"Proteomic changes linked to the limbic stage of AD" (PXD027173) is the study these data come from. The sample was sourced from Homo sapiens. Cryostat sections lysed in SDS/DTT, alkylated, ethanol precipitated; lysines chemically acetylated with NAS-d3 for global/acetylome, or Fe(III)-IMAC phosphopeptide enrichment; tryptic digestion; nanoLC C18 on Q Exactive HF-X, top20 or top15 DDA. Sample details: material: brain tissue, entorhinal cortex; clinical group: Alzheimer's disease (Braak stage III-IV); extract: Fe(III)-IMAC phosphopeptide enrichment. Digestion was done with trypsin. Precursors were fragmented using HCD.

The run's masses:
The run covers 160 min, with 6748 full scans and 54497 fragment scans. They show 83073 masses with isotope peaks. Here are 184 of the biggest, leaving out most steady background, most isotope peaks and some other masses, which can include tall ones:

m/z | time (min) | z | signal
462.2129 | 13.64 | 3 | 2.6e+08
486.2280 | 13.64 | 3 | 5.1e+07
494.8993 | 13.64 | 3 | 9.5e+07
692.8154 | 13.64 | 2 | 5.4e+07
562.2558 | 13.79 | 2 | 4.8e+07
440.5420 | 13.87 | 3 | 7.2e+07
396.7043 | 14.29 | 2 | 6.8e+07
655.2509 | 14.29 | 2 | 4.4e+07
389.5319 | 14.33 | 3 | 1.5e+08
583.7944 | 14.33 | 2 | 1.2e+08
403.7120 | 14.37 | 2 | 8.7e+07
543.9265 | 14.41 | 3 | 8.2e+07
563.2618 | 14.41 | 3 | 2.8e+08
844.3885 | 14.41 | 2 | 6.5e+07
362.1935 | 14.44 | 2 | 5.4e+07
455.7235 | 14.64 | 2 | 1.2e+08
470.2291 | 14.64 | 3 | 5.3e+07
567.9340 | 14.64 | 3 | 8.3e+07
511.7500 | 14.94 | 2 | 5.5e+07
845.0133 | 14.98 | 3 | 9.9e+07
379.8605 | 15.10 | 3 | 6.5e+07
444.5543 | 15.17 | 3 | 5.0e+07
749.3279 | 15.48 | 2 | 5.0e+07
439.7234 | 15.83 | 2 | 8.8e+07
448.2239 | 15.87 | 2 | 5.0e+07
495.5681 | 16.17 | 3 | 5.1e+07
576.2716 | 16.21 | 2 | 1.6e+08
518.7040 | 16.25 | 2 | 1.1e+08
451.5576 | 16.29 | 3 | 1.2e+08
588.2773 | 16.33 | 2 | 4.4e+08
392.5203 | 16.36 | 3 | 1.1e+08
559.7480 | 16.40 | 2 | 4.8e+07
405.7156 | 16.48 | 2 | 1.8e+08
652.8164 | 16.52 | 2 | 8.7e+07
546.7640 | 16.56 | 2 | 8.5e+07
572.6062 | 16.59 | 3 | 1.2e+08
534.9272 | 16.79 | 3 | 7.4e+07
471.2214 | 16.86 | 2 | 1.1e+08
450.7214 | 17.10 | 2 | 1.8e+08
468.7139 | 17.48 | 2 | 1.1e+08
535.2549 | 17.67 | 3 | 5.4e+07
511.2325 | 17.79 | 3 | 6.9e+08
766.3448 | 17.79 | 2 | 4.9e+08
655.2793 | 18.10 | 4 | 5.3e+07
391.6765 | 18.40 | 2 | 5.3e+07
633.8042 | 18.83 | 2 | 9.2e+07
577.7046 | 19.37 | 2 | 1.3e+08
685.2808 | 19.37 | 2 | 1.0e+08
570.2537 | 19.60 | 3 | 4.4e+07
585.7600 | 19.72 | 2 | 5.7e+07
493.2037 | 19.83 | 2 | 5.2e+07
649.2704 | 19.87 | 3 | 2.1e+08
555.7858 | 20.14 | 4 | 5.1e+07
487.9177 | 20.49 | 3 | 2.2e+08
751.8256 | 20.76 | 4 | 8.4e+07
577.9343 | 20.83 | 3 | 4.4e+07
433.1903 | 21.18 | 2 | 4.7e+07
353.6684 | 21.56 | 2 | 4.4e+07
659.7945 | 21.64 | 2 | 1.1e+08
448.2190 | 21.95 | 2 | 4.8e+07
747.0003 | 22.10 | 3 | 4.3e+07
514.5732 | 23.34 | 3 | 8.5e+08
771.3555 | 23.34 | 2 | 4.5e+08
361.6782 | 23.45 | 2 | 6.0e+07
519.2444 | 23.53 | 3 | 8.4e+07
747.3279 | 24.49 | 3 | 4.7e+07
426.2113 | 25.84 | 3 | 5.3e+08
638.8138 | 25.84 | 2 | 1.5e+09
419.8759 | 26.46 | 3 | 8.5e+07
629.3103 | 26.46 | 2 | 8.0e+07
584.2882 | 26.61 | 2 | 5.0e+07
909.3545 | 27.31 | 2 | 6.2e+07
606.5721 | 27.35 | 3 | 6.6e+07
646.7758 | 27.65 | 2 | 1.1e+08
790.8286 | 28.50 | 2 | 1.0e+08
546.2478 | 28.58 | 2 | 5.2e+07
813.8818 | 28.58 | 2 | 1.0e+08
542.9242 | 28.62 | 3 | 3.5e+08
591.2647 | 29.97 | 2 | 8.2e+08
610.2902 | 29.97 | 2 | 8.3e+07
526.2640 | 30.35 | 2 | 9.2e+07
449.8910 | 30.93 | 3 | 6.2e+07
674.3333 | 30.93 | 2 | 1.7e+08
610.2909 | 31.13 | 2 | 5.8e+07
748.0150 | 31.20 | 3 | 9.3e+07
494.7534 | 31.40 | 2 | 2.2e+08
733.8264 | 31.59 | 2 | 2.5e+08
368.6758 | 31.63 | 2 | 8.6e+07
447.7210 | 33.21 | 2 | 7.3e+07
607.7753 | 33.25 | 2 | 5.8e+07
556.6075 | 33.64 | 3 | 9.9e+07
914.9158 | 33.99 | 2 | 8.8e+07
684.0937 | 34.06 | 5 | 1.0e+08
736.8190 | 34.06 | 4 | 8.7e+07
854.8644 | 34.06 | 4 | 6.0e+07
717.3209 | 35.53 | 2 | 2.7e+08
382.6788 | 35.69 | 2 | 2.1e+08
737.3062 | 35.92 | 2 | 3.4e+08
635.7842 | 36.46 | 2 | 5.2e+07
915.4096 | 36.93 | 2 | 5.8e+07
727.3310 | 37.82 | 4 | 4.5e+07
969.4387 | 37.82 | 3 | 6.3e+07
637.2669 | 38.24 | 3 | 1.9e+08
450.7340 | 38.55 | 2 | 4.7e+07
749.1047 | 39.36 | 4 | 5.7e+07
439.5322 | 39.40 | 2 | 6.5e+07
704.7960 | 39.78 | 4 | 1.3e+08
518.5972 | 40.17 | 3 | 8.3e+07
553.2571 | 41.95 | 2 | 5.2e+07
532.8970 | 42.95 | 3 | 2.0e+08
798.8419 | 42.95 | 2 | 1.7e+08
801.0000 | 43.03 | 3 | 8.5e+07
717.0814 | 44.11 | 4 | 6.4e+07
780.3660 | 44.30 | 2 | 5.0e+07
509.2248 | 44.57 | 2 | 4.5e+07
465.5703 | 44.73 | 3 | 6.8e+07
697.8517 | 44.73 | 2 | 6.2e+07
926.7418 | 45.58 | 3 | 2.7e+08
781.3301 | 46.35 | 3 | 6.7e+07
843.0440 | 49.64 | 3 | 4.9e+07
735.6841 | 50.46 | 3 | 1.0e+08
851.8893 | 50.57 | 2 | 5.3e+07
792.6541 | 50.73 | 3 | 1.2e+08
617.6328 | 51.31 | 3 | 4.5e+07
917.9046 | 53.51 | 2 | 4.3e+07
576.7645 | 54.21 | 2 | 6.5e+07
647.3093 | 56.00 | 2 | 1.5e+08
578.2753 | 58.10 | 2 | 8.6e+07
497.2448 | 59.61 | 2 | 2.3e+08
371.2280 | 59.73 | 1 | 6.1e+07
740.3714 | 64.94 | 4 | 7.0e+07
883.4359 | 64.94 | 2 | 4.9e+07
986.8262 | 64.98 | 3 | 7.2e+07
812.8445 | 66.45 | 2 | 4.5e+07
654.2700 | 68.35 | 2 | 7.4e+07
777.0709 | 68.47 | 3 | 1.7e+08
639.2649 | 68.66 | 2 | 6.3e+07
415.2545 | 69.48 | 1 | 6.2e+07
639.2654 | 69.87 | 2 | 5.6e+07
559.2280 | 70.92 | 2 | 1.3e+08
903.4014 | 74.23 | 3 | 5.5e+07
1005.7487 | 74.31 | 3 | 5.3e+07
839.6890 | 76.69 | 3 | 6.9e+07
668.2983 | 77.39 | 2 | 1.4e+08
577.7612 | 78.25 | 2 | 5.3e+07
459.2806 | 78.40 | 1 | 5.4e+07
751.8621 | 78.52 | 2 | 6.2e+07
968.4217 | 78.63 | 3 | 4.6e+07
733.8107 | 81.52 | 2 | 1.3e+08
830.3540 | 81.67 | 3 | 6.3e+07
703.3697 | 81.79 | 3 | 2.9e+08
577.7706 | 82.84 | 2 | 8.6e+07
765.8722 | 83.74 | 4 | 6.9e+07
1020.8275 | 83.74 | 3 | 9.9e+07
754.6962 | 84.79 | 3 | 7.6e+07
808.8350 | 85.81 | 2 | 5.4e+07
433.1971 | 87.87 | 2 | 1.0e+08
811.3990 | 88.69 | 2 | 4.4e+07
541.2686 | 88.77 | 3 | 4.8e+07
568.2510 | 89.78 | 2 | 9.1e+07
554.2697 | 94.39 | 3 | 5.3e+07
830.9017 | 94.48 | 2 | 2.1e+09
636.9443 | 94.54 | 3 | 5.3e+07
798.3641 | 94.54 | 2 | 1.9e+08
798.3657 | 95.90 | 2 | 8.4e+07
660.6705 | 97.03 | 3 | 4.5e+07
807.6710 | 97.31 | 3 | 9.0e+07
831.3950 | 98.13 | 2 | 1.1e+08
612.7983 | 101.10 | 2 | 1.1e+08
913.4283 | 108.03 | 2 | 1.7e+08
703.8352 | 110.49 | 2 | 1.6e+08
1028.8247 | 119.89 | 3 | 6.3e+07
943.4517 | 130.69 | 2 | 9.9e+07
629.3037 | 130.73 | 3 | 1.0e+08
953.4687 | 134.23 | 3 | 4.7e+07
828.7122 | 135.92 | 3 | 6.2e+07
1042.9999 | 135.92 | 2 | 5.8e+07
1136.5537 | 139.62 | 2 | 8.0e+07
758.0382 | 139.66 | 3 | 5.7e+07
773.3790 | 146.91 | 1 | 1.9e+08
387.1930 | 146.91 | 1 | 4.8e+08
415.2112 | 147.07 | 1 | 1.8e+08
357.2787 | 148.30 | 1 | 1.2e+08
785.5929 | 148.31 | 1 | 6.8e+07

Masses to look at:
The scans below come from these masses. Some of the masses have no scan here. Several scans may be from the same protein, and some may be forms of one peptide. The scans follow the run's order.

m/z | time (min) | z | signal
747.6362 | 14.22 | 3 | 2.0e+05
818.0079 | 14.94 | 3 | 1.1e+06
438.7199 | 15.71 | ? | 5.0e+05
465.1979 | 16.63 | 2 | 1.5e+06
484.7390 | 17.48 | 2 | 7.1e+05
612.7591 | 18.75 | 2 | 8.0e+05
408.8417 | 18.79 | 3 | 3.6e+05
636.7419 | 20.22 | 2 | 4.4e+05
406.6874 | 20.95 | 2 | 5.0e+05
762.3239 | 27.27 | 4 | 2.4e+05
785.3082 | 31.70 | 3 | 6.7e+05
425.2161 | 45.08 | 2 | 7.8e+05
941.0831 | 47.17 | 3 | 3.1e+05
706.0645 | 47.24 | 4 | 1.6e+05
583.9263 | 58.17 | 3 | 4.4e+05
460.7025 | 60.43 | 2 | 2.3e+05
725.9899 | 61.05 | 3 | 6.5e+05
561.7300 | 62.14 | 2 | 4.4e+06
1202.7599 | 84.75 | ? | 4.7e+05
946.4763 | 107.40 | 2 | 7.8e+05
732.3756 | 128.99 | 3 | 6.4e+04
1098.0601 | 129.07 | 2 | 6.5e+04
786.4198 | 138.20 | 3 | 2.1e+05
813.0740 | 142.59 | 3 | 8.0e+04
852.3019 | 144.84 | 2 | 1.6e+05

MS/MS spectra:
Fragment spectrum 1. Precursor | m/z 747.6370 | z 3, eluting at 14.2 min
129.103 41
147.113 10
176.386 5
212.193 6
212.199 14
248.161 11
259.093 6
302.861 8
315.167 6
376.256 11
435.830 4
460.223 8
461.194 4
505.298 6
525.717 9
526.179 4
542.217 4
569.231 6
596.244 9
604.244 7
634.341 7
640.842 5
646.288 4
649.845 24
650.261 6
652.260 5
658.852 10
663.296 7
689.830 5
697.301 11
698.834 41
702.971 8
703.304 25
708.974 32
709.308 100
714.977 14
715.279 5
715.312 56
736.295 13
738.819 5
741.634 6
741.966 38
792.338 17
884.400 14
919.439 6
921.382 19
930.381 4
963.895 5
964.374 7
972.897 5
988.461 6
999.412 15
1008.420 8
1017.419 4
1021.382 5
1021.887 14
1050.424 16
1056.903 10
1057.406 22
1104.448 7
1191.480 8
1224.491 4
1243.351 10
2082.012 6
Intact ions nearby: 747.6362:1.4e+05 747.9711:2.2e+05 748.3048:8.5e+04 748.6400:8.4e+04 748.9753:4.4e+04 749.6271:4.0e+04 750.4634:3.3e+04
Labelled peaks: y1+ at 147.113, y2+ at 248.161, y3+ at 376.256, y4+ at 505.298, y5+ at 634.341, y7+ at 930.381, y8+ at 1017.419, y9+ at 1104.448, y10+ at 1191.480, y10++ at 596.244, y18++ at 1021.382, y19++ at 1056.903, b3+ at 315.167, b7+ at 663.296, b8+ at 792.338, b9+ at 921.382, b9++ at 461.194, b10+ at 1050.424, b10++ at 525.717, b11++ at 569.231, b12+ at 1224.491, y1-H2O+ at 129.103, y8-H3PO4+ at 919.439, y8-H2O+ at 999.412, y8-H3PO4++ at 460.223, p-H3PO4+++ at 714.977, p-H2O+++ at 741.634, p-NH3+++ at 741.966, y19++ 13C at 1057.406
Peptide candidates:
- KADSSSSEEESSSS(ph)EEEKTK (prob. 90%)
- KADSSSSEEESSS(ph)SEEEKTK (prob. 10%)

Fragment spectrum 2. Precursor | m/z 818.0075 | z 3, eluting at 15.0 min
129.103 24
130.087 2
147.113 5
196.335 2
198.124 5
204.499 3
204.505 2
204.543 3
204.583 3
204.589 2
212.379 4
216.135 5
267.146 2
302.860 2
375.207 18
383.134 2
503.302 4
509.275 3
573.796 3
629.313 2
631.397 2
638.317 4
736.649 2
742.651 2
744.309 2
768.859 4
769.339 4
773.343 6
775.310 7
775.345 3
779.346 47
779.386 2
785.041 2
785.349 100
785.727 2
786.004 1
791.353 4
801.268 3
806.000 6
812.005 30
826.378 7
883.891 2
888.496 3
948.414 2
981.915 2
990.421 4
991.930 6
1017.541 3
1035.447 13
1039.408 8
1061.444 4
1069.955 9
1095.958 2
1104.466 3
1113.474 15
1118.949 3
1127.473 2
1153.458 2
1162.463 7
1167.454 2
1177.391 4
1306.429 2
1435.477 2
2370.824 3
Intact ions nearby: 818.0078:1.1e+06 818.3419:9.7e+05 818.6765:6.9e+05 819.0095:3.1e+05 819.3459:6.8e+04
Labelled peaks: y1+ at 147.113, y3+ at 375.207, y4+ at 503.302, y5+ at 631.397, y7+ at 888.496, y8+ at 1017.541, y8++ at 509.275, y9++ at 573.796, y10++ at 638.317, y14++ at 826.378, y15++ at 883.891, y16++ at 948.414, y17++ at 991.930, y18++ at 1035.447, y19++ at 1118.949, y20++ at 1162.463, y20+++ at 775.310, b2+ at 216.135, b3+ at 383.134, b7+ at 801.268, b11+ at 1177.391, b12+ at 1306.429, b13+ at 1435.477, b18++ at 1039.408, b20++ at 1153.458, y1-H2O+ at 129.103, y1-NH3+ at 130.087, y10-H2O++ at 629.313, y19-H3PO4++ at 1069.955, y20-H3PO4++ at 1113.474, b2-H2O+ at 198.124, b18-H3PO4++ at 990.421, b20-H3PO4++ at 1104.466, p-H3PO4+++ at 785.349, p-H2O+++ at 812.005
Peptide candidates:
- KSS(ph)SSEDSSSDEEEEQKKPMK (prob. 95%)

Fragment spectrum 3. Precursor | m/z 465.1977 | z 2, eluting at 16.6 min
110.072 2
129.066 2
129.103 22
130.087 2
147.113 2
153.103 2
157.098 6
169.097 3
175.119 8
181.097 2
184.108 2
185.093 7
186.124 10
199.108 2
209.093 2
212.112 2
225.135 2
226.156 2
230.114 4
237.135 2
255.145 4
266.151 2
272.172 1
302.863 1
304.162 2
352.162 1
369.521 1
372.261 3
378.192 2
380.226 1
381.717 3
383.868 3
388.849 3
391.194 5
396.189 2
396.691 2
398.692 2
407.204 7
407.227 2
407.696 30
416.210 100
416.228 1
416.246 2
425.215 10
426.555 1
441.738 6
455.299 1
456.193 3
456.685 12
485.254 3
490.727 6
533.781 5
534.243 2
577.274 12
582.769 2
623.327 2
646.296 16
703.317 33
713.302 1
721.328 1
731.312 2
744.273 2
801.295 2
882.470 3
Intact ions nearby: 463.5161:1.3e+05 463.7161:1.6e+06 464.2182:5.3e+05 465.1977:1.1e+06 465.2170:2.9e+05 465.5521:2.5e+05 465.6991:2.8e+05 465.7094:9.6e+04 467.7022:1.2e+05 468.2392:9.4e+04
Labelled peaks: y1+ at 175.119, y2+ at 304.162, y3+ at 391.194, y4+ at 577.274, y5+ at 744.273, y6+ at 801.295, b2+ at 186.124, y5-H3PO4+ at 646.296, y6-H3PO4+ at 703.317, y6-H3PO4++ at 352.162, b2-NH3+ at 169.097, b3-H3PO4+ at 255.145, p-H3PO4++ at 416.210, p-H2O++ at 456.193, p-NH3++ at 456.685
Peptide candidates:
- KGS(ph)WSER (prob. 99%)

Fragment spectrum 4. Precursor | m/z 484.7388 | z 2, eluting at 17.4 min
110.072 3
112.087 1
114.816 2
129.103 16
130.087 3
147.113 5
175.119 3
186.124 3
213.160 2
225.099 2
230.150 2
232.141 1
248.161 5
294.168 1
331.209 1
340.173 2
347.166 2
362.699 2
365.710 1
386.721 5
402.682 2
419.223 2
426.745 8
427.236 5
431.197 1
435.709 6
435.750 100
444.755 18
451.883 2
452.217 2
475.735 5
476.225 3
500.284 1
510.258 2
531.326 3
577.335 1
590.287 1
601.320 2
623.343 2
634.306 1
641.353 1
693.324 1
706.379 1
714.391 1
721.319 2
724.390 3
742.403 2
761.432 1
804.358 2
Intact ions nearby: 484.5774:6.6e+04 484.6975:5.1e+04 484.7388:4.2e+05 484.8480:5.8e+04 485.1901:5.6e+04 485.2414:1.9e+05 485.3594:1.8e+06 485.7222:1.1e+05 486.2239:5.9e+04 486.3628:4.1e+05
Labelled peaks: y1+ at 175.119, y2+ at 232.141, y3+ at 331.209, y5+ at 531.326, y7-H3PO4+ at 714.391, b3-H3PO4+ at 340.173, p-H3PO4++ at 435.750, p-H2O++ at 475.735, p-NH3++ at 476.225, internal-IV at 213.160, imm R-NH3 at 112.087
Peptide candidates:
- RNS(ph)SIVGR (prob. 80%)
- HRS(ph)FITK (prob. 5%)

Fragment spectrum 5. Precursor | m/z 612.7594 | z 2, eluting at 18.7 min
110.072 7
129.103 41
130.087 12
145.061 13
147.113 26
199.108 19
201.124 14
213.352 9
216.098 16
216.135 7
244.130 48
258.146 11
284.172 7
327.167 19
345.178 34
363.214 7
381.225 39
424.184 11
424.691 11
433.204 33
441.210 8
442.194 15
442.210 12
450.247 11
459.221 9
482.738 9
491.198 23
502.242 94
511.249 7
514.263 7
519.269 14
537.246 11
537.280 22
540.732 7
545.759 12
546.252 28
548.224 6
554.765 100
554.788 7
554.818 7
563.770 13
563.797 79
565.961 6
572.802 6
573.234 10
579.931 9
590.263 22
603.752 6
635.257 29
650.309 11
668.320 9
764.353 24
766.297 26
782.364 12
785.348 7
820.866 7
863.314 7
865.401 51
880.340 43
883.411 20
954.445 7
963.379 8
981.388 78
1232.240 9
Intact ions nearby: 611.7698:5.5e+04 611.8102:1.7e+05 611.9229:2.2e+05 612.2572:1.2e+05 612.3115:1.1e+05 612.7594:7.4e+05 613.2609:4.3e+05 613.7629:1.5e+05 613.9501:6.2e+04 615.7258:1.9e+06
Labelled peaks: y1+ at 147.113, y2+ at 284.172, y3+ at 381.225, y4+ at 548.224, y5+ at 635.257, y6+ at 766.297, y7+ at 880.340, y8+ at 981.388, y8++ at 491.198, y9++ at 540.732, b2+ at 145.061, b3+ at 244.130, b4+ at 345.178, b5+ at 459.221, b6+ at 590.263, y1-H2O+ at 129.103, y1-NH3+ at 130.087, y3-H2O+ at 363.214, y4-H3PO4+ at 450.247, y5-H3PO4+ at 537.280, y6-H3PO4+ at 668.320, y7-H3PO4+ at 782.364, y7-NH3+ at 863.314, y8-H3PO4+ at 883.411, y8-H2O+ at 963.379, y8-H3PO4++ at 442.210, b4-H2O+ at 327.167, b5-H2O+ at 441.210, b5-NH3+ at 442.194, b6-NH3+ at 573.234, a3+ at 216.135, p-H3PO4++ at 563.770, p-H2O++ at 603.752, internal-VT at 201.124, internal-TN at 216.098, internal-GVT at 258.146, imm H at 110.072
Peptide candidates:
- SGVTNMSS(ph)PHK (prob. 99%)

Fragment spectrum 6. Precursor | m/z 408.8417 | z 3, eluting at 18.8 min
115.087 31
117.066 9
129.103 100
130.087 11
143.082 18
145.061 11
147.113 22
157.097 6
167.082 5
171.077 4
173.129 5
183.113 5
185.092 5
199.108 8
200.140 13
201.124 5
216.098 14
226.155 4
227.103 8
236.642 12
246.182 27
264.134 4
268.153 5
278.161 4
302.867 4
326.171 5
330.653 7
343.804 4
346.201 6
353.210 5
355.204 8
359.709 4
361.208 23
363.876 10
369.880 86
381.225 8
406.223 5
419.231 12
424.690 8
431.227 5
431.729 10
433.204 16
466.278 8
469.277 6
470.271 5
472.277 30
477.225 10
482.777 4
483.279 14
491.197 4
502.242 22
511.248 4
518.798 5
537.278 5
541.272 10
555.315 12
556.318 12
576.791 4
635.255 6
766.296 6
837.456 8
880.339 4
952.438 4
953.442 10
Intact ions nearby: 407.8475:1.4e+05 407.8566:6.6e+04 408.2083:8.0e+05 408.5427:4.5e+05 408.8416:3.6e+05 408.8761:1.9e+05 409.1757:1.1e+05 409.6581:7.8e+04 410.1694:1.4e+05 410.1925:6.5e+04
The same neutral mass as scan 5, in a different charge state and at about the same time. Shared peaks include that scan's b2+, y1+, y3+, y5+, y6+, y7+ and y8++.
Labelled peaks: y1+ at 147.113, y3+ at 381.225, y5+ at 635.255, y6+ at 766.296, y7+ at 880.339, y8++ at 491.197, b2+ at 145.061, y1-H2O+ at 129.103, y1-NH3+ at 130.087, y5-H3PO4+ at 537.278, a2+ at 117.066
Peptide candidates:
- SGVTNMSS(ph)PHK (prob. 75%)
- SGVTNMS(ph)SPHK (prob. 15%)

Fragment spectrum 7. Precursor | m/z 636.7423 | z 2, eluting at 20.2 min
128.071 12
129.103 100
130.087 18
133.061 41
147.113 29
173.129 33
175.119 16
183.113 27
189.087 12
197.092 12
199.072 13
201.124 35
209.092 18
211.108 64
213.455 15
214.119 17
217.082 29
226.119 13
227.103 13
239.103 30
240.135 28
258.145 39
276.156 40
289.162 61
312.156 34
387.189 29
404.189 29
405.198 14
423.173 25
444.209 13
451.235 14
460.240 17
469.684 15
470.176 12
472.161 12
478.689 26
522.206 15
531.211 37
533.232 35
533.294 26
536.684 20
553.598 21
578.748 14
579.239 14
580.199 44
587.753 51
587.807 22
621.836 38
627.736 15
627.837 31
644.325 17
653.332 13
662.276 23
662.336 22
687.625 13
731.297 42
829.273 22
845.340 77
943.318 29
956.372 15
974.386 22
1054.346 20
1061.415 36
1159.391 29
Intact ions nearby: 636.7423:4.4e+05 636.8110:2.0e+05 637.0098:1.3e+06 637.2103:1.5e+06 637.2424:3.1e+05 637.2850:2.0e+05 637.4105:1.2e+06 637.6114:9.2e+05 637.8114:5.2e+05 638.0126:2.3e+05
Labelled peaks: y1+ at 175.119, y2+ at 289.162, y3+ at 404.189, y4+ at 533.232, y5+ at 662.276, y6+ at 829.273, y7+ at 943.318, y7++ at 472.161, y8++ at 536.684, y9+ at 1159.391, y9++ at 580.199, b2+ at 201.124, b4+ at 444.209, y6-H3PO4+ at 731.297, y7-H3PO4+ at 845.340, y7-H3PO4++ at 423.173, y8-H3PO4+ at 974.386, y8-H2O+ at 1054.346, y9-H3PO4+ at 1061.415, y9-H3PO4++ at 531.211, b2-H2O+ at 183.113, b3-H2O+ at 312.156, a2+ at 173.129, p-H3PO4++ at 587.753, p-H2O++ at 627.736, internal-SE-CO at 189.087, internal-SE-H2O at 199.072, internal-SE at 217.082
Peptide candidates:
- LSENS(ph)EEDNR (prob. 99%)

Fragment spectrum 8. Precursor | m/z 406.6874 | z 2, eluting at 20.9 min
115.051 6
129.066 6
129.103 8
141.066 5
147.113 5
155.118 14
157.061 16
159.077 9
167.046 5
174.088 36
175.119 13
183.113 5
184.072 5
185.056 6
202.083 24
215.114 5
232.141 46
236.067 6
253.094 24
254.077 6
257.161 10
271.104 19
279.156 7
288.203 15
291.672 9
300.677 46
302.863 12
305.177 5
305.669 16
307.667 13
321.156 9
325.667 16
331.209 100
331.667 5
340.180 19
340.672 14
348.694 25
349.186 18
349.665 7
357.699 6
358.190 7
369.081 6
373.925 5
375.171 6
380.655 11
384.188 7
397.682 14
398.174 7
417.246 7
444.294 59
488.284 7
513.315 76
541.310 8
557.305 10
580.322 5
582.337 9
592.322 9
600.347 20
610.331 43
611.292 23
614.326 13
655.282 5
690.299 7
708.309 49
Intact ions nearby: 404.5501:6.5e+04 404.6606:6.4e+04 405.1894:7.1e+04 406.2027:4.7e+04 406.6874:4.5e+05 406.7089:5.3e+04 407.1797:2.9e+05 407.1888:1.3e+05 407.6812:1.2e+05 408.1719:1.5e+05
Labelled peaks: y1+ at 175.119, y2+ at 232.141, y3+ at 331.209, y4+ at 444.294, y5+ at 611.292, y6++ at 349.665, b2+ at 202.083, b3+ at 369.081, y2-NH3+ at 215.114, y5-H3PO4+ at 513.315, y5-H3PO4++ at 257.161, y6-H3PO4+ at 600.347, y6-H3PO4++ at 300.677, b2-H2O+ at 184.072, b2-NH3+ at 185.056, b3-H3PO4+ at 271.104, b4-H3PO4+ at 384.188, a2+ at 174.088, p-H3PO4++ at 357.699, p-H2O++ at 397.682, p-NH3++ at 398.174
Peptide candidates:
- NSS(ph)IVGR (prob. 99%)

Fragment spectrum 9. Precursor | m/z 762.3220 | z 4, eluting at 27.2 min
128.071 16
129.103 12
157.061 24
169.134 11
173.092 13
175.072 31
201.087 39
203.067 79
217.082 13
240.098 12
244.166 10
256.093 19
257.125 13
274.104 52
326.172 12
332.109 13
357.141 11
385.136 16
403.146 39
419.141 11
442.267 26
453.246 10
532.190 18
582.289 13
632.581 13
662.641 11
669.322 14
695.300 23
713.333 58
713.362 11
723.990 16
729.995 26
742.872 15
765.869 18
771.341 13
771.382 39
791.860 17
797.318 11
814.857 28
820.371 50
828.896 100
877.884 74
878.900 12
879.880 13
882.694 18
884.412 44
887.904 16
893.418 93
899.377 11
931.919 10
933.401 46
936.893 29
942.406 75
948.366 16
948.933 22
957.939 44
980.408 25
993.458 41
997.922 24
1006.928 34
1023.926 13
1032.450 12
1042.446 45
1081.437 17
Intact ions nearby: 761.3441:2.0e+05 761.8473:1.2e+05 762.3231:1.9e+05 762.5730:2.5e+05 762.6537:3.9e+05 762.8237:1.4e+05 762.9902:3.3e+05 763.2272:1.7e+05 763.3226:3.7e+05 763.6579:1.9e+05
Labelled peaks: y4+ at 442.267, y13++ at 771.341, y14++ at 814.857, y16++ at 936.893, y17++ at 980.408, y18++ at 1023.926, y19++ at 1081.437, b2+ at 257.125, b4+ at 453.246, b5+ at 582.289, b6+ at 669.322, y1-H2O+ at 129.103, y14-H3PO4++ at 765.869, y16-H3PO4++ at 887.904, y19-H3PO4++ at 1032.450, b2-NH3+ at 240.098
Peptide candidates:
- QQPVESSEDSSDESDS(ph)SSEEEKKPPTK (prob. 35%)
- QQPVESSEDSSDESDSS(ph)SEEEKKPPTK (prob. 25%)
- QQPVESSEDSSDESDSSS(ph)EEEKKPPTK (prob. 20%)
- QQPVESSEDSSDES(ph)DSSSEEEKKPPTK (prob. 5%)

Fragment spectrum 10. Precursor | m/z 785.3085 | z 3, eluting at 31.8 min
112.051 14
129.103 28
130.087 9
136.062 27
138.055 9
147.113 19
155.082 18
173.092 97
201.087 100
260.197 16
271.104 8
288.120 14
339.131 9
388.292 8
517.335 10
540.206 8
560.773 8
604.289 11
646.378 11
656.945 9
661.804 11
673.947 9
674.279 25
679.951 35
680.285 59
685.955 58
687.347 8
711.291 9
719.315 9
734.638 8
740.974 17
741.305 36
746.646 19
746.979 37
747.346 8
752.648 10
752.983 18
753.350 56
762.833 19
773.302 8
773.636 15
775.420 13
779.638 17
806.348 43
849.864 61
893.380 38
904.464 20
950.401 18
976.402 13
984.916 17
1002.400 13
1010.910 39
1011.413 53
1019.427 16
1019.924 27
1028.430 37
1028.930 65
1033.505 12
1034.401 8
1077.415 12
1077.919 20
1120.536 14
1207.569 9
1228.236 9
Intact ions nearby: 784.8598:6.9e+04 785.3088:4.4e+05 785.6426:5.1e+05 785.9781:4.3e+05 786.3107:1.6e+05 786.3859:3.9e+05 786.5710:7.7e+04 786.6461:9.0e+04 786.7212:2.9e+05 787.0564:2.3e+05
Labelled peaks: y1+ at 147.113, y2+ at 260.197, y3+ at 388.292, y4+ at 517.335, y5+ at 646.378, y6+ at 775.420, y7+ at 904.464, y8+ at 1033.505, y9+ at 1120.536, y9++ at 560.773, y10+ at 1207.569, y10++ at 604.289, y11++ at 661.804, y12++ at 719.315, y13++ at 762.833, y14++ at 806.348, y15++ at 849.864, y16++ at 893.380, y17++ at 950.401, y19++ at 1077.415, b2+ at 201.087, b3+ at 288.120, y1-H2O+ at 129.103, y1-NH3+ at 130.087, y18-H3PO4++ at 984.916, y19-H3PO4++ at 1028.430, a2+ at 173.092, p-H3PO4+++ at 752.648, p-NH3+++ at 779.638, p-H3PO4+++ 13C at 752.983, y19-H3PO4++ 13C at 1028.930, y19++ 13C at 1077.919
Peptide candidates:
- AESS(ph)NSSSSDDSSEEEEEKLK (prob. 90%)
- AES(ph)SNSSSSDDSSEEEEEKLK (prob. 5%)

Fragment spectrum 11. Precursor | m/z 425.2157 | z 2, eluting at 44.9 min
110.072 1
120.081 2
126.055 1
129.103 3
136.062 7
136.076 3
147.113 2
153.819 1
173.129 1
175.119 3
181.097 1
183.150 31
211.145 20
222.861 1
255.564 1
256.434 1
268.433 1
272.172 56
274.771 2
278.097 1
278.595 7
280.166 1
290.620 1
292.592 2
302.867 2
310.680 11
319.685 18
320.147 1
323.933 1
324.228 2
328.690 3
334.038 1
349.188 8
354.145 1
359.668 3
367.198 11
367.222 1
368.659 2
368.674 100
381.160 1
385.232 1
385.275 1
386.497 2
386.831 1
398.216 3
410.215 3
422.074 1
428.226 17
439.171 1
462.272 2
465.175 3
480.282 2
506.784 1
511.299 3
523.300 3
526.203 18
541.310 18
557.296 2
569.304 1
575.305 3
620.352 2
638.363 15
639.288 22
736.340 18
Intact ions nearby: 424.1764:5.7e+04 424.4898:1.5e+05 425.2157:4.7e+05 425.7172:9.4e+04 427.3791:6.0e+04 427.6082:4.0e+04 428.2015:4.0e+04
Labelled peaks: y1+ at 175.119, y2+ at 272.172, y3+ at 439.171, y4+ at 526.203, y5+ at 639.288, y5++ at 320.147, y6+ at 736.340, y6++ at 368.674, b2+ at 211.145, b3+ at 324.228, y4-H3PO4+ at 428.226, y5-H3PO4+ at 541.310, y6-H3PO4+ at 638.363, y6-H3PO4++ at 319.685, y6-H2O++ at 359.668, b5-H3PO4+ at 480.282, a2+ at 183.150, internal-PLSS(ph) at 465.175
Peptide candidates:
- LPLSS(ph)PR (prob. 85%)
- LPISS(ph)PR (prob. 10%)

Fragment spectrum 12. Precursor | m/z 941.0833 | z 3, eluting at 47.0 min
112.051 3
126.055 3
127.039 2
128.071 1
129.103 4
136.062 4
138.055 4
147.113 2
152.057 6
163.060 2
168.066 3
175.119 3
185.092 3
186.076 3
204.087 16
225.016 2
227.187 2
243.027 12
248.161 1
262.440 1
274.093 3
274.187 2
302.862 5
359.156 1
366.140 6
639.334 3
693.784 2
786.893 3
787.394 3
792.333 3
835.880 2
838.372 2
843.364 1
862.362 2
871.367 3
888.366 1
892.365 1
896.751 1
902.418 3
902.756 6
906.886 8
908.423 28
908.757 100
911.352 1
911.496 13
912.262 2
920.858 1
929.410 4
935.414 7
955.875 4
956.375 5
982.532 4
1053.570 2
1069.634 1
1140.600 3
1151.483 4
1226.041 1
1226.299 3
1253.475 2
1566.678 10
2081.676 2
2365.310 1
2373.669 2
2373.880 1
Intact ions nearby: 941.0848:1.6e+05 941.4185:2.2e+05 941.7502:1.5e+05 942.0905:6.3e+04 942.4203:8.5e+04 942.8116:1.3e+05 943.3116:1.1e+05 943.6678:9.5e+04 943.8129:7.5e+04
Labelled peaks: y1+ at 175.119, y2+ at 274.187, y8+ at 911.496, y9+ at 982.532, y10+ at 1053.570, y11+ at 1140.600, y12++ at 639.334, y15++ at 835.880, b8+ at 862.362, b11+ at 1151.483, b18++ at 955.875, y15-H3PO4++ at 786.893, b15-H3PO4++ at 792.333, b17-H3PO4++ at 871.367, b17-H2O++ at 911.352, b18-H3PO4++ at 906.886, p-H3PO4+++ at 908.423, p-NH3+++ at 935.414, y15-H3PO4++ 13C at 787.394, b18++ 13C at 956.375
Peptide candidates:
- SRDESASETSTPS(ph)EHSAAPSPQVEVR (prob. 90%)

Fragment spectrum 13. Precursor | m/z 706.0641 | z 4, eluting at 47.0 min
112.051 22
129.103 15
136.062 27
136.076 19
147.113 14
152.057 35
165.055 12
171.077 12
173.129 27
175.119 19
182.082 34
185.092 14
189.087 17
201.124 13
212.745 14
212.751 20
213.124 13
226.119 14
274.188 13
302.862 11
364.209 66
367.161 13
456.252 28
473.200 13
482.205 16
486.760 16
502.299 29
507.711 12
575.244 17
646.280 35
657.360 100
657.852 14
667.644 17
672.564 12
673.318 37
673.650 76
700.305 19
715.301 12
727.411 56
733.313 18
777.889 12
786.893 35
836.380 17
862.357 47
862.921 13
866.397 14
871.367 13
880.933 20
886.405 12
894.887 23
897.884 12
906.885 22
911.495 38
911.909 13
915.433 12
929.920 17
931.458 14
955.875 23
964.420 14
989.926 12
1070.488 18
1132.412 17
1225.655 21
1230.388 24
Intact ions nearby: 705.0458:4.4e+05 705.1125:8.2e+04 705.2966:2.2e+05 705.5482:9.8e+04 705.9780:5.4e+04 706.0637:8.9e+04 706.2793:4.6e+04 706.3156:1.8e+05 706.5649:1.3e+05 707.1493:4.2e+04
Labelled peaks: y1+ at 175.119, y2+ at 274.188, y4+ at 502.299, y6+ at 727.411, y6++ at 364.209, y8+ at 911.495, y8++ at 456.252, y16++ at 886.405, y17++ at 929.920, b5+ at 575.244, b6+ at 646.280, b7+ at 733.313, b7++ at 367.161, b8+ at 862.357, b9++ at 482.205, b18++ at 955.875, y15-H3PO4++ at 786.893, y17-H3PO4++ at 880.933, y18-H3PO4++ at 931.458, b7-H2O+ at 715.301, b9-H2O++ at 473.200, b17-H3PO4++ at 871.367, b18-H3PO4++ at 906.885, internal-TS-H2O at 171.077, internal-PS at 185.092, internal-TS at 189.087, internal-PQ at 226.119
Peptide candidates:
- SRDESASETSTPS(ph)EHSAAPSPQVEVR (prob. 50%)
- SRDESASETSTPSEHS(ph)AAPSPQVEVR (prob. 40%)
- SRDESASETST(ph)PSEHSAAPSPQVEVR (prob. 10%)

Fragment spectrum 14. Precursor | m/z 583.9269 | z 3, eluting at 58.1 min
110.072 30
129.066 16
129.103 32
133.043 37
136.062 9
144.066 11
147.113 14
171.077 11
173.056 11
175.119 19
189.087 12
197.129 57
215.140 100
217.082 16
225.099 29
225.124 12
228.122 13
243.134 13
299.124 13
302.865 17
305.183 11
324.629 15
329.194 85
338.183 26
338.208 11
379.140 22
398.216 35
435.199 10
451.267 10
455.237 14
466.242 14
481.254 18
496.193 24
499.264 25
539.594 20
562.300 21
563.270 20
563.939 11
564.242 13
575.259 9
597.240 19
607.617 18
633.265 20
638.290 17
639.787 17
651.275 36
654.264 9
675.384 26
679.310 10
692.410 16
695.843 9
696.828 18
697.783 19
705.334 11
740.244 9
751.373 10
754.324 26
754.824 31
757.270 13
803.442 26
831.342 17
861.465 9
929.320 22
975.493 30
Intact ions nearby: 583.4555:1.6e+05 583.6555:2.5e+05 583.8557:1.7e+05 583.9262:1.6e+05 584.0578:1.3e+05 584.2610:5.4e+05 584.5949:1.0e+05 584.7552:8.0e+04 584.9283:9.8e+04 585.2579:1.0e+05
Labelled peaks: y1+ at 175.119, y3+ at 329.194, y4+ at 496.193, y5+ at 597.240, y5++ at 299.124, y6+ at 757.270, y6++ at 379.140, y8+ at 929.320, y11++ at 654.264, y12++ at 697.783, y13++ at 754.324, b2+ at 243.134, y4-H3PO4+ at 398.216, y5-H3PO4+ at 499.264, y6-NH3+ at 740.244, y8-H3PO4+ at 831.342, y13-H3PO4++ at 705.334, b2-H2O+ at 225.124, b3-H2O+ at 338.208, b5-H2O+ at 562.300, b6-H2O+ at 675.384, b7-H2O+ at 803.442, b9-H2O+ at 975.493, a2+ at 215.140, internal-GD at 173.056, internal-SH at 225.099, internal-LSH at 338.183, internal-ILSH at 451.267, internal-SHLQ at 466.242, imm H at 110.072, imm C(cam) at 133.043, y13++ 13C at 754.824
Peptide candidates:
- EILSHLQGDC(cam)TS(ph)PGR (prob. 99%)

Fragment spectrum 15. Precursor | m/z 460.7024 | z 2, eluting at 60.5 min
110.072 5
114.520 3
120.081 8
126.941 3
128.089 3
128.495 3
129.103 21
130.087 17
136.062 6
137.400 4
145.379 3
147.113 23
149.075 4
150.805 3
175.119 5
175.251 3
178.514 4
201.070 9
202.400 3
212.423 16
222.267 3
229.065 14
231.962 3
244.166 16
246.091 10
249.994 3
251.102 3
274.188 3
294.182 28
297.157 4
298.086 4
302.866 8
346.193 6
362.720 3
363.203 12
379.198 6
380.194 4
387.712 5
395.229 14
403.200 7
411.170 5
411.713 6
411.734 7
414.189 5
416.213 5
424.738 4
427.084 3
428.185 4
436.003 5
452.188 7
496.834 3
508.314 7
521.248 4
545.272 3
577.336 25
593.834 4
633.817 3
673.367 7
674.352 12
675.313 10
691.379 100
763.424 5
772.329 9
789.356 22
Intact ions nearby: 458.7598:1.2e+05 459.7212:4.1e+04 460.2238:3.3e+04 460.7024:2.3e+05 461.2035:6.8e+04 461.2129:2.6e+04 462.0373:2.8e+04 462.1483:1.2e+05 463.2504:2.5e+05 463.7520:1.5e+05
Labelled peaks: y1+ at 147.113, y2+ at 294.182, y3+ at 395.229, y4+ at 508.314, y5+ at 675.313, y6+ at 789.356, b2+ at 246.091, y1-H2O+ at 129.103, y1-NH3+ at 130.087, y5-H3PO4+ at 577.336, y6-H3PO4+ at 691.379, y6-NH3+ at 772.329, y6-H3PO4++ at 346.193, b2-NH3+ at 229.065, p-H3PO4++ at 411.713, p-NH3++ at 452.188, imm F at 120.081
Peptide candidates:
- MNS(ph)LTFK (prob. 99%)

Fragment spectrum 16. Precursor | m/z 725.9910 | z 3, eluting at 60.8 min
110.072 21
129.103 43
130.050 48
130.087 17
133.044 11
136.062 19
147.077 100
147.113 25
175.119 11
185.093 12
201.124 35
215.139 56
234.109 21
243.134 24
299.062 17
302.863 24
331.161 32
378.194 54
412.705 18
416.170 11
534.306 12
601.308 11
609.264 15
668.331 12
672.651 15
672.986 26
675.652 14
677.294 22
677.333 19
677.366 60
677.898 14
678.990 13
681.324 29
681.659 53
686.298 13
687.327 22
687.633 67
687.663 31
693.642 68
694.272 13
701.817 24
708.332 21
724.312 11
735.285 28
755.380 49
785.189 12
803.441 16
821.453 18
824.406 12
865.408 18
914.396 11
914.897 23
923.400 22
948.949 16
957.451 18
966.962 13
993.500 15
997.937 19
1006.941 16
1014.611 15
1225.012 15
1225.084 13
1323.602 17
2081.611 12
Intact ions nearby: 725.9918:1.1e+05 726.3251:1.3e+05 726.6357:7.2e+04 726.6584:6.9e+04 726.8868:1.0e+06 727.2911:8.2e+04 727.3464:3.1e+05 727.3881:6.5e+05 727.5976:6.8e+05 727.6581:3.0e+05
Against scan 14, the neutral mass is about 426.19 Da heavier. The peaks in common include scan 14's b2+. Shifted by that mass: scan 14's y1+ to 601.308 (y5+ here), y3+ to 755.380 (y7+ here).
Labelled peaks: y1+ at 147.077, y2+ at 234.109, y3+ at 331.161, y5+ at 601.308, y7+ at 755.380, y7++ at 378.194, b2+ at 243.134, b7+ at 821.453, b9+ at 993.500, b16++ at 923.400, y1-NH3+ at 130.050, y8-H3PO4+ at 824.406, y8-H3PO4++ at 412.705, b7-H2O+ at 803.441, b12-H3PO4+ at 1323.602, b16-H2O++ at 914.396, b16-NH3++ at 914.897, b18-NH3++ at 1006.941, a2+ at 215.139, imm H at 110.072, imm C(cam) at 133.044
Peptide candidates:
- EILSHLQGDC(cam)TS(ph)PGRNPSQ (prob. 98%)

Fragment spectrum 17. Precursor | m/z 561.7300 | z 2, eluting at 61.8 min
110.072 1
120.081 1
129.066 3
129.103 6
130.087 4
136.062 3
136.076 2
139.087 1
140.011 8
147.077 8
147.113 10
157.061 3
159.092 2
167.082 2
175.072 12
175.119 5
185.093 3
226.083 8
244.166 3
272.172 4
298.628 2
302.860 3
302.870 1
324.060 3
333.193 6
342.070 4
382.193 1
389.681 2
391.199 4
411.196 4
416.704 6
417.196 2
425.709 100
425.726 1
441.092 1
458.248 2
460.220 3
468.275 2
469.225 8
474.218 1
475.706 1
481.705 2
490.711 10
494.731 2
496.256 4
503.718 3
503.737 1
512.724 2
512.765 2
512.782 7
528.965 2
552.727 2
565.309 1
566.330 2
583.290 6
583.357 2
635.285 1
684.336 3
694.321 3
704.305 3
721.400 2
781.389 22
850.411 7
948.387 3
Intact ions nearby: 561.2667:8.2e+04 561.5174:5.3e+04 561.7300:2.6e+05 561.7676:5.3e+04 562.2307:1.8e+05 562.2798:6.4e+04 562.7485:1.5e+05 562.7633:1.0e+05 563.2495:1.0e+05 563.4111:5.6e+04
Labelled peaks: y1+ at 147.113, y2+ at 333.193, y3+ at 496.256, y4+ at 583.290, y5+ at 684.336, y6+ at 781.389, y6++ at 391.199, y7+ at 948.387, b2+ at 175.072, b3+ at 342.070, y1-H2O+ at 129.103, y1-NH3+ at 130.087, y6-H2O++ at 382.193, y7-H3PO4+ at 850.411, y7-H3PO4++ at 425.709, y8-H3PO4++ at 469.225, b2-H2O+ at 157.061, b3-H2O+ at 324.060, a2+ at 147.077, p-H2O++ at 552.727, internal-PTSYW at 635.285, imm Y at 136.076, imm W at 159.092
Peptide candidates:
- SSS(ph)PTSYWK (prob. 99%)

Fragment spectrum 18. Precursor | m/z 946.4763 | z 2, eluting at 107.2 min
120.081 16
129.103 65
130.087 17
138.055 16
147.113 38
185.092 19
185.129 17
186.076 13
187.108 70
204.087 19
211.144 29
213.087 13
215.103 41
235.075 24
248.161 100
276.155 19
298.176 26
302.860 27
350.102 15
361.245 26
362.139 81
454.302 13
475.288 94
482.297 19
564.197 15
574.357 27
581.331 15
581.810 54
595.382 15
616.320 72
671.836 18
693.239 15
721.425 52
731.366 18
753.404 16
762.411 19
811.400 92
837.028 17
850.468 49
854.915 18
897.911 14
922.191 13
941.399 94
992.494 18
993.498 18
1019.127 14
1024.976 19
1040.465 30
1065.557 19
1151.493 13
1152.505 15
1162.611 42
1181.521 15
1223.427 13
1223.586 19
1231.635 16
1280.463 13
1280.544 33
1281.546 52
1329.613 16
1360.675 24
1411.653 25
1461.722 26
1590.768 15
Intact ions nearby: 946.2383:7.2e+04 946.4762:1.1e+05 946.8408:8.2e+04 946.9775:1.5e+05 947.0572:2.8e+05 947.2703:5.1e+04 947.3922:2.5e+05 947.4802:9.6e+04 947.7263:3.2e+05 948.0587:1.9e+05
Labelled peaks: y1+ at 147.113, y2+ at 248.161, y9+ at 941.399, y10+ at 1040.465, b2+ at 185.129, b5+ at 482.297, b6+ at 595.382, y1-H2O+ at 129.103, y1-NH3+ at 130.087, y11-H2O+ at 1151.493, y12-NH3+ at 1280.544, a5+ at 454.302, y11-H2O+ 13C at 1152.505
Peptide candidates:
- ALSPLLQEVPSASSS(ph)PTK (prob. 50%)
- ALSPLLQEVPSASS(ph)SPTK (prob. 25%)
- ALSPLLQEVPSAS(ph)SSPTK (prob. 15%)

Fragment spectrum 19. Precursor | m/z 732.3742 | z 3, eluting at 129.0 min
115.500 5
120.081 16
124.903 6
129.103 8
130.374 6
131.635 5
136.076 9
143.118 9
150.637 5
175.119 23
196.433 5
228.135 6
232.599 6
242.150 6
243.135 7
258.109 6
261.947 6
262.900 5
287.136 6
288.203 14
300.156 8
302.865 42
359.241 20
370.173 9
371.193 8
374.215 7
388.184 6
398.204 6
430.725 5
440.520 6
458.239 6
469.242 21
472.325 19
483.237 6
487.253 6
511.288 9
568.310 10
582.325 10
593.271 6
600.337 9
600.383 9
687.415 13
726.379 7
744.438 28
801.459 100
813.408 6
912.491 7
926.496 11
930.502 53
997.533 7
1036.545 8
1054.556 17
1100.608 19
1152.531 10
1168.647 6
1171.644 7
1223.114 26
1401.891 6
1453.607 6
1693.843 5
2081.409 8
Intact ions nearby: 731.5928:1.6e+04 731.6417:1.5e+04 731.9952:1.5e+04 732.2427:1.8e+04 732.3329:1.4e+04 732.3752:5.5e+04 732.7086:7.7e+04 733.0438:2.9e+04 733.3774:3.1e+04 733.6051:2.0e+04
Labelled peaks: y1+ at 175.119, y2+ at 288.203, y3+ at 359.241, y4+ at 472.325, y5+ at 600.383, y6+ at 687.415, y7+ at 744.438, y8+ at 801.459, y9+ at 930.502, y11+ at 1100.608, y12+ at 1171.644, b4+ at 287.136, b5+ at 388.184, b6+ at 487.253, b7+ at 600.337, b13+ at 1152.531, y9-H2O+ at 912.491, b5-H2O+ at 370.173, b6-H2O+ at 469.242, b7-H2O+ at 582.325, b10-H3PO4+ at 813.408, b11-H3PO4+ at 926.496, b12-H3PO4+ at 997.533, b13-H3PO4+ at 1054.556, internal-QL at 242.150, internal-LE at 243.135, internal-GLE at 300.156, internal-AGLE at 371.193
Peptide candidates:
- AGSATVLS(ph)GSIAGLEGGSQLALR (prob. 80%)
- AGSATVLSGS(ph)IAGLEGGSQLALR (prob. 15%)

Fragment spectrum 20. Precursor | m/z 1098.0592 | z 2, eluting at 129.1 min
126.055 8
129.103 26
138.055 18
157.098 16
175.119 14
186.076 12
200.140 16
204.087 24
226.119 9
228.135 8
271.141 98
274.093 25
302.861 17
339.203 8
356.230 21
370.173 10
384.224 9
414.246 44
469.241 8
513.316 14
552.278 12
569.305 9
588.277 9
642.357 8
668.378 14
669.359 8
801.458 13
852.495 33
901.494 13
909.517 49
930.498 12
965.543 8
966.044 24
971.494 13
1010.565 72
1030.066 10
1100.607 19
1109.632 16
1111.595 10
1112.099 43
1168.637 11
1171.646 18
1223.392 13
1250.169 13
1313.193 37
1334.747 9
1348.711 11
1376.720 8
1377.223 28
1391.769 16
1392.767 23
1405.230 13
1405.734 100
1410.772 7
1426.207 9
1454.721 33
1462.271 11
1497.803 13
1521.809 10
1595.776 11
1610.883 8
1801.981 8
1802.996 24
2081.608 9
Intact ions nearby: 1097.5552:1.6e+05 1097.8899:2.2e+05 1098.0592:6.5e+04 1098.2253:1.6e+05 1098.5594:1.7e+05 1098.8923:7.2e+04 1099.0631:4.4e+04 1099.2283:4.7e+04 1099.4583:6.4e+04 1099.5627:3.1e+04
Labelled peaks: y1+ at 175.119, y8+ at 801.458, y9+ at 930.498, y11+ at 1100.607, y12+ at 1171.646, y16+ at 1595.776, y15-H3PO4+ at 1410.772, y16-H3PO4+ at 1497.803, y17-H3PO4+ at 1610.883, b5-H2O+ at 370.173, b6-H2O+ at 469.241, b8-H2O+ at 669.359
Peptide candidates:
- AGSATVLSGS(ph)IAGLEGGSQLALR (prob. 60%)
- AGSATVLS(ph)GSIAGLEGGSQLALR (prob. 30%)

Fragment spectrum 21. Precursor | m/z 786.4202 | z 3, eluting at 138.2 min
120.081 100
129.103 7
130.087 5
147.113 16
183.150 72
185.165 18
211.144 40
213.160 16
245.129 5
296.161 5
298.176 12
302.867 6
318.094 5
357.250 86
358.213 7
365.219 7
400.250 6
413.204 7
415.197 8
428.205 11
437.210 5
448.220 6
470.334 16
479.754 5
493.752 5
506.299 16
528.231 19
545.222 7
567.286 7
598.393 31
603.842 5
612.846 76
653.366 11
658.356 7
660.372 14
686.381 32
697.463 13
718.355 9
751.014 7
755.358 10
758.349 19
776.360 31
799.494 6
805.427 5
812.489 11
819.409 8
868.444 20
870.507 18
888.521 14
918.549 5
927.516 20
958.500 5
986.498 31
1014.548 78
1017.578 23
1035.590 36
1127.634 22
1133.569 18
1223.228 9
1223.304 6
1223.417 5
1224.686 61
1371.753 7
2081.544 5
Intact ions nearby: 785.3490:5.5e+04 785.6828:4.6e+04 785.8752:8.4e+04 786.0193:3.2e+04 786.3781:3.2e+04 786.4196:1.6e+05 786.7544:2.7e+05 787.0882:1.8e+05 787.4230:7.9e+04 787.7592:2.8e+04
Labelled peaks: y1+ at 147.113, y3+ at 357.250, y4+ at 470.334, y6+ at 598.393, y7+ at 697.463, y8+ at 812.489, y9+ at 927.516, y10+ at 1014.548, y11+ at 1127.634, y12+ at 1224.686, y12++ at 612.846, y13+ at 1371.753, y13++ at 686.381, b2+ at 213.160, b7+ at 776.360, b9+ at 986.498, b10+ at 1133.569, y1-H2O+ at 129.103, y1-NH3+ at 130.087, y12-H2O++ at 603.842, b7-H2O+ at 758.349, b9-H3PO4+ at 888.521, b10-H3PO4+ at 1035.590, a2+ at 185.165, a9+ at 958.500, internal-PI-CO at 183.150, internal-PI at 211.144, internal-FP at 245.129, internal-PPT at 296.161, internal-PIS at 298.176, internal-SDD at 318.094, internal-PIF at 358.213, internal-PISD at 413.204, internal-PPTPI at 506.299, internal-PISDD at 528.231, internal-PPTPIF at 653.366, imm F at 120.081
Peptide candidates:
- VIST(ph)PPTPIFPISDDVGAIPIK (prob. 60%)
- VIS(ph)TPPTPIFPISDDVGAIPIK (prob. 20%)
- VISTPPT(ph)PIFPISDDVGAIPIK (prob. 20%)

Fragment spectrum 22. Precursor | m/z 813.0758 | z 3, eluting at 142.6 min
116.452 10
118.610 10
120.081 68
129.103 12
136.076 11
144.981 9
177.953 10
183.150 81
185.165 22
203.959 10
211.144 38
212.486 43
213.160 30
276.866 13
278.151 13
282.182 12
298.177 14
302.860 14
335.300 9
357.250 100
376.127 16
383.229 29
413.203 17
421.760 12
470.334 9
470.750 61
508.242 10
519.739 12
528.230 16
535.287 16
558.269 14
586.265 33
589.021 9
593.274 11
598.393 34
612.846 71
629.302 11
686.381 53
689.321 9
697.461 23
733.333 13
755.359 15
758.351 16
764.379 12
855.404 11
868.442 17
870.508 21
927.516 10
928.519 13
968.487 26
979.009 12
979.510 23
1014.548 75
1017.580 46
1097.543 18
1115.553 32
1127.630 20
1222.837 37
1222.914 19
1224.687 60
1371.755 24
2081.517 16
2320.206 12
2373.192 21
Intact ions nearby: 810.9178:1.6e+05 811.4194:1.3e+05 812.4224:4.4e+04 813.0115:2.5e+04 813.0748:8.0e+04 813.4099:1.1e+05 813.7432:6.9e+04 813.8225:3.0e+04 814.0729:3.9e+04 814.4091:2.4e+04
Labelled peaks: y3+ at 357.250, y4+ at 470.334, y6+ at 598.393, y7+ at 697.461, y9+ at 927.516, y10+ at 1014.548, y11+ at 1127.630, y12+ at 1224.687, y12++ at 612.846, y13+ at 1371.755, y13++ at 686.381, y18++ at 979.009, b2+ at 213.160, y1-H2O+ at 129.103, b3-H2O+ at 282.182, b4-H3PO4+ at 383.229, b7-H3PO4+ at 758.351, b8-H3PO4+ at 855.404, b9-H3PO4+ at 968.487, b10-H3PO4+ at 1115.553, a2+ at 185.165, internal-PI-CO at 183.150, internal-PI at 211.144, internal-PIS at 298.177, internal-T(ph)PP at 376.127, internal-PISD at 413.203, internal-PISDD at 528.230, internal-PPT(ph)PI at 586.265, internal-PPT(ph)PIF at 733.333, imm F at 120.081, y18++ 13C at 979.510
Peptide candidates:
- VIST(ph)PPT(ph)PIFPISDDVGAIPIK (prob. 55%)
- VIS(ph)TPPT(ph)PIFPISDDVGAIPIK (prob. 40%)

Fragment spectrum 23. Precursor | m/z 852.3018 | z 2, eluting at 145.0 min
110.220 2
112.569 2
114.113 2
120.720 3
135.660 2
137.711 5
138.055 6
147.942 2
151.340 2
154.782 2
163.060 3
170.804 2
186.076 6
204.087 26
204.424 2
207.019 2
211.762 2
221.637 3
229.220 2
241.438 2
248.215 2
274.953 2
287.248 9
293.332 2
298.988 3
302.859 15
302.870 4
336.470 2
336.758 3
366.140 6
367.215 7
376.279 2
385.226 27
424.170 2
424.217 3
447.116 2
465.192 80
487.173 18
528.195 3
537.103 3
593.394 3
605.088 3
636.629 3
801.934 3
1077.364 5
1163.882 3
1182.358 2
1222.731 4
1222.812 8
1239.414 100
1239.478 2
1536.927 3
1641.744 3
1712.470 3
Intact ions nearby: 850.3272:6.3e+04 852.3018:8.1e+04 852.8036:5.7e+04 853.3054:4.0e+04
Labelled peaks: no assignments
Peptide candidates: unassigned

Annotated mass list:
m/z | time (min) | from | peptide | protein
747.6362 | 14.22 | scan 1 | KADSSSSEEESSSS(ph)EEEKTK (site uncertain) | NOLC1
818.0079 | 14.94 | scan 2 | KSS(ph)SSEDSSSDEEEEQKKPMK | NOLC1
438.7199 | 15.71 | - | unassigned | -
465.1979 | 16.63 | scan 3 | KGS(ph)WSER | DOCK7
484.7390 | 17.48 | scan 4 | RNS(ph)SIVGR (uncertain) | DOCK7, if the peptide is right
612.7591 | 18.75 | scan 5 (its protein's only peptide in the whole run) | SGVTNMSS(ph)PHK | TBC1D13 (rests on one peptide)
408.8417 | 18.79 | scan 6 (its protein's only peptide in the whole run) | SGVTNMSS(ph)PHK (site uncertain) | TBC1D13 (rests on one peptide)
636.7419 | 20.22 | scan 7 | LSENS(ph)EEDNR | PTPRZ1
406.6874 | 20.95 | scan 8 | NSS(ph)IVGR | DOCK7 (or a close relative)
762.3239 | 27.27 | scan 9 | QQPVESSEDSSDESDS(ph)SSEEEKKPPTK (site uncertain) | NOLC1
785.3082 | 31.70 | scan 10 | AESS(ph)NSSSSDDSSEEEEEKLK (site uncertain) | NOLC1
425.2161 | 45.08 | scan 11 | LPLSS(ph)PR | PCDH17 (or a close relative)
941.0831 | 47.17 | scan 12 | SRDESASETSTPS(ph)EHSAAPSPQVEVR | MYO18A
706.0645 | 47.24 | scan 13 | SRDESASETSTPS(ph)EHSAAPSPQVEVR (site uncertain) | MYO18A
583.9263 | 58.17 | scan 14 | EILSHLQGDC(cam)TS(ph)PGR | NEU3
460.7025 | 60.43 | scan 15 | MNS(ph)LTFK | DOCK7
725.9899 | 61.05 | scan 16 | EILSHLQGDC(cam)TS(ph)PGRNPSQ | NEU3
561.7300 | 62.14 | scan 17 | SSS(ph)PTSYWK | MYO18A
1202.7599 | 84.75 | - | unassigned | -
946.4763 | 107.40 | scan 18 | ALSPLLQEVPSASSS(ph)PTK (site uncertain) | PCDH17
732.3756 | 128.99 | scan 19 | AGSATVLS(ph)GSIAGLEGGSQLALR (site uncertain) | MYO18A
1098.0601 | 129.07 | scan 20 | AGSATVLSGS(ph)IAGLEGGSQLALR (site uncertain) | MYO18A
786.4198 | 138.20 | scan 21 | VIST(ph)PPTPIFPISDDVGAIPIK (site uncertain) | PTPRZ1
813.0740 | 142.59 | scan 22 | VIST(ph)PPT(ph)PIFPISDDVGAIPIK (site uncertain) | PTPRZ1
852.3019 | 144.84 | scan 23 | unassigned | -

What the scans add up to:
- Scans 1, 2, 9 and 10: 4 peptides of Nucleolar and coiled-body phosphoprotein 1 (NOLC1, Q14978). These scans cover residues 263-283, 316-342, 420-439 and 514-534 of its 699 residues.
- Scans 3, 8 and 15: 3 peptides of Dedicator of cytokinesis protein 7 (DOCK7, Q96N67). These scans cover residues 430-436, 438-444 and 1381-1387 of its 2140 residues. 1 of the peptides could also come from a close relative. Scan 4 may belong here too.
- Scans 7, 21 and 22: 2 peptides of Receptor-type tyrosine-protein phosphatase zeta (PTPRZ1, P23471). These scans cover residues 1477-1486 and 1681-1702 of its 2315 residues.
- Scans 11 and 18: 2 peptides of Protocadherin-17 (PCDH17, O14917). These scans cover residues 804-810 and 1024-1041 of its 1159 residues. 1 of the peptides could also come from a close relative.
- Scans 12, 13, 17, 19 and 20: 3 peptides of Unconventional myosin-XVIIIa (MYO18A, Q92614). These scans cover residues 145-170, 978-1000 and 2005-2013 of its 2054 residues.
- Scans 14 and 16: 2 peptides of Sialidase-3 (NEU3, Q9UQ49). These scans cover residues 406-424 of its 428 residues.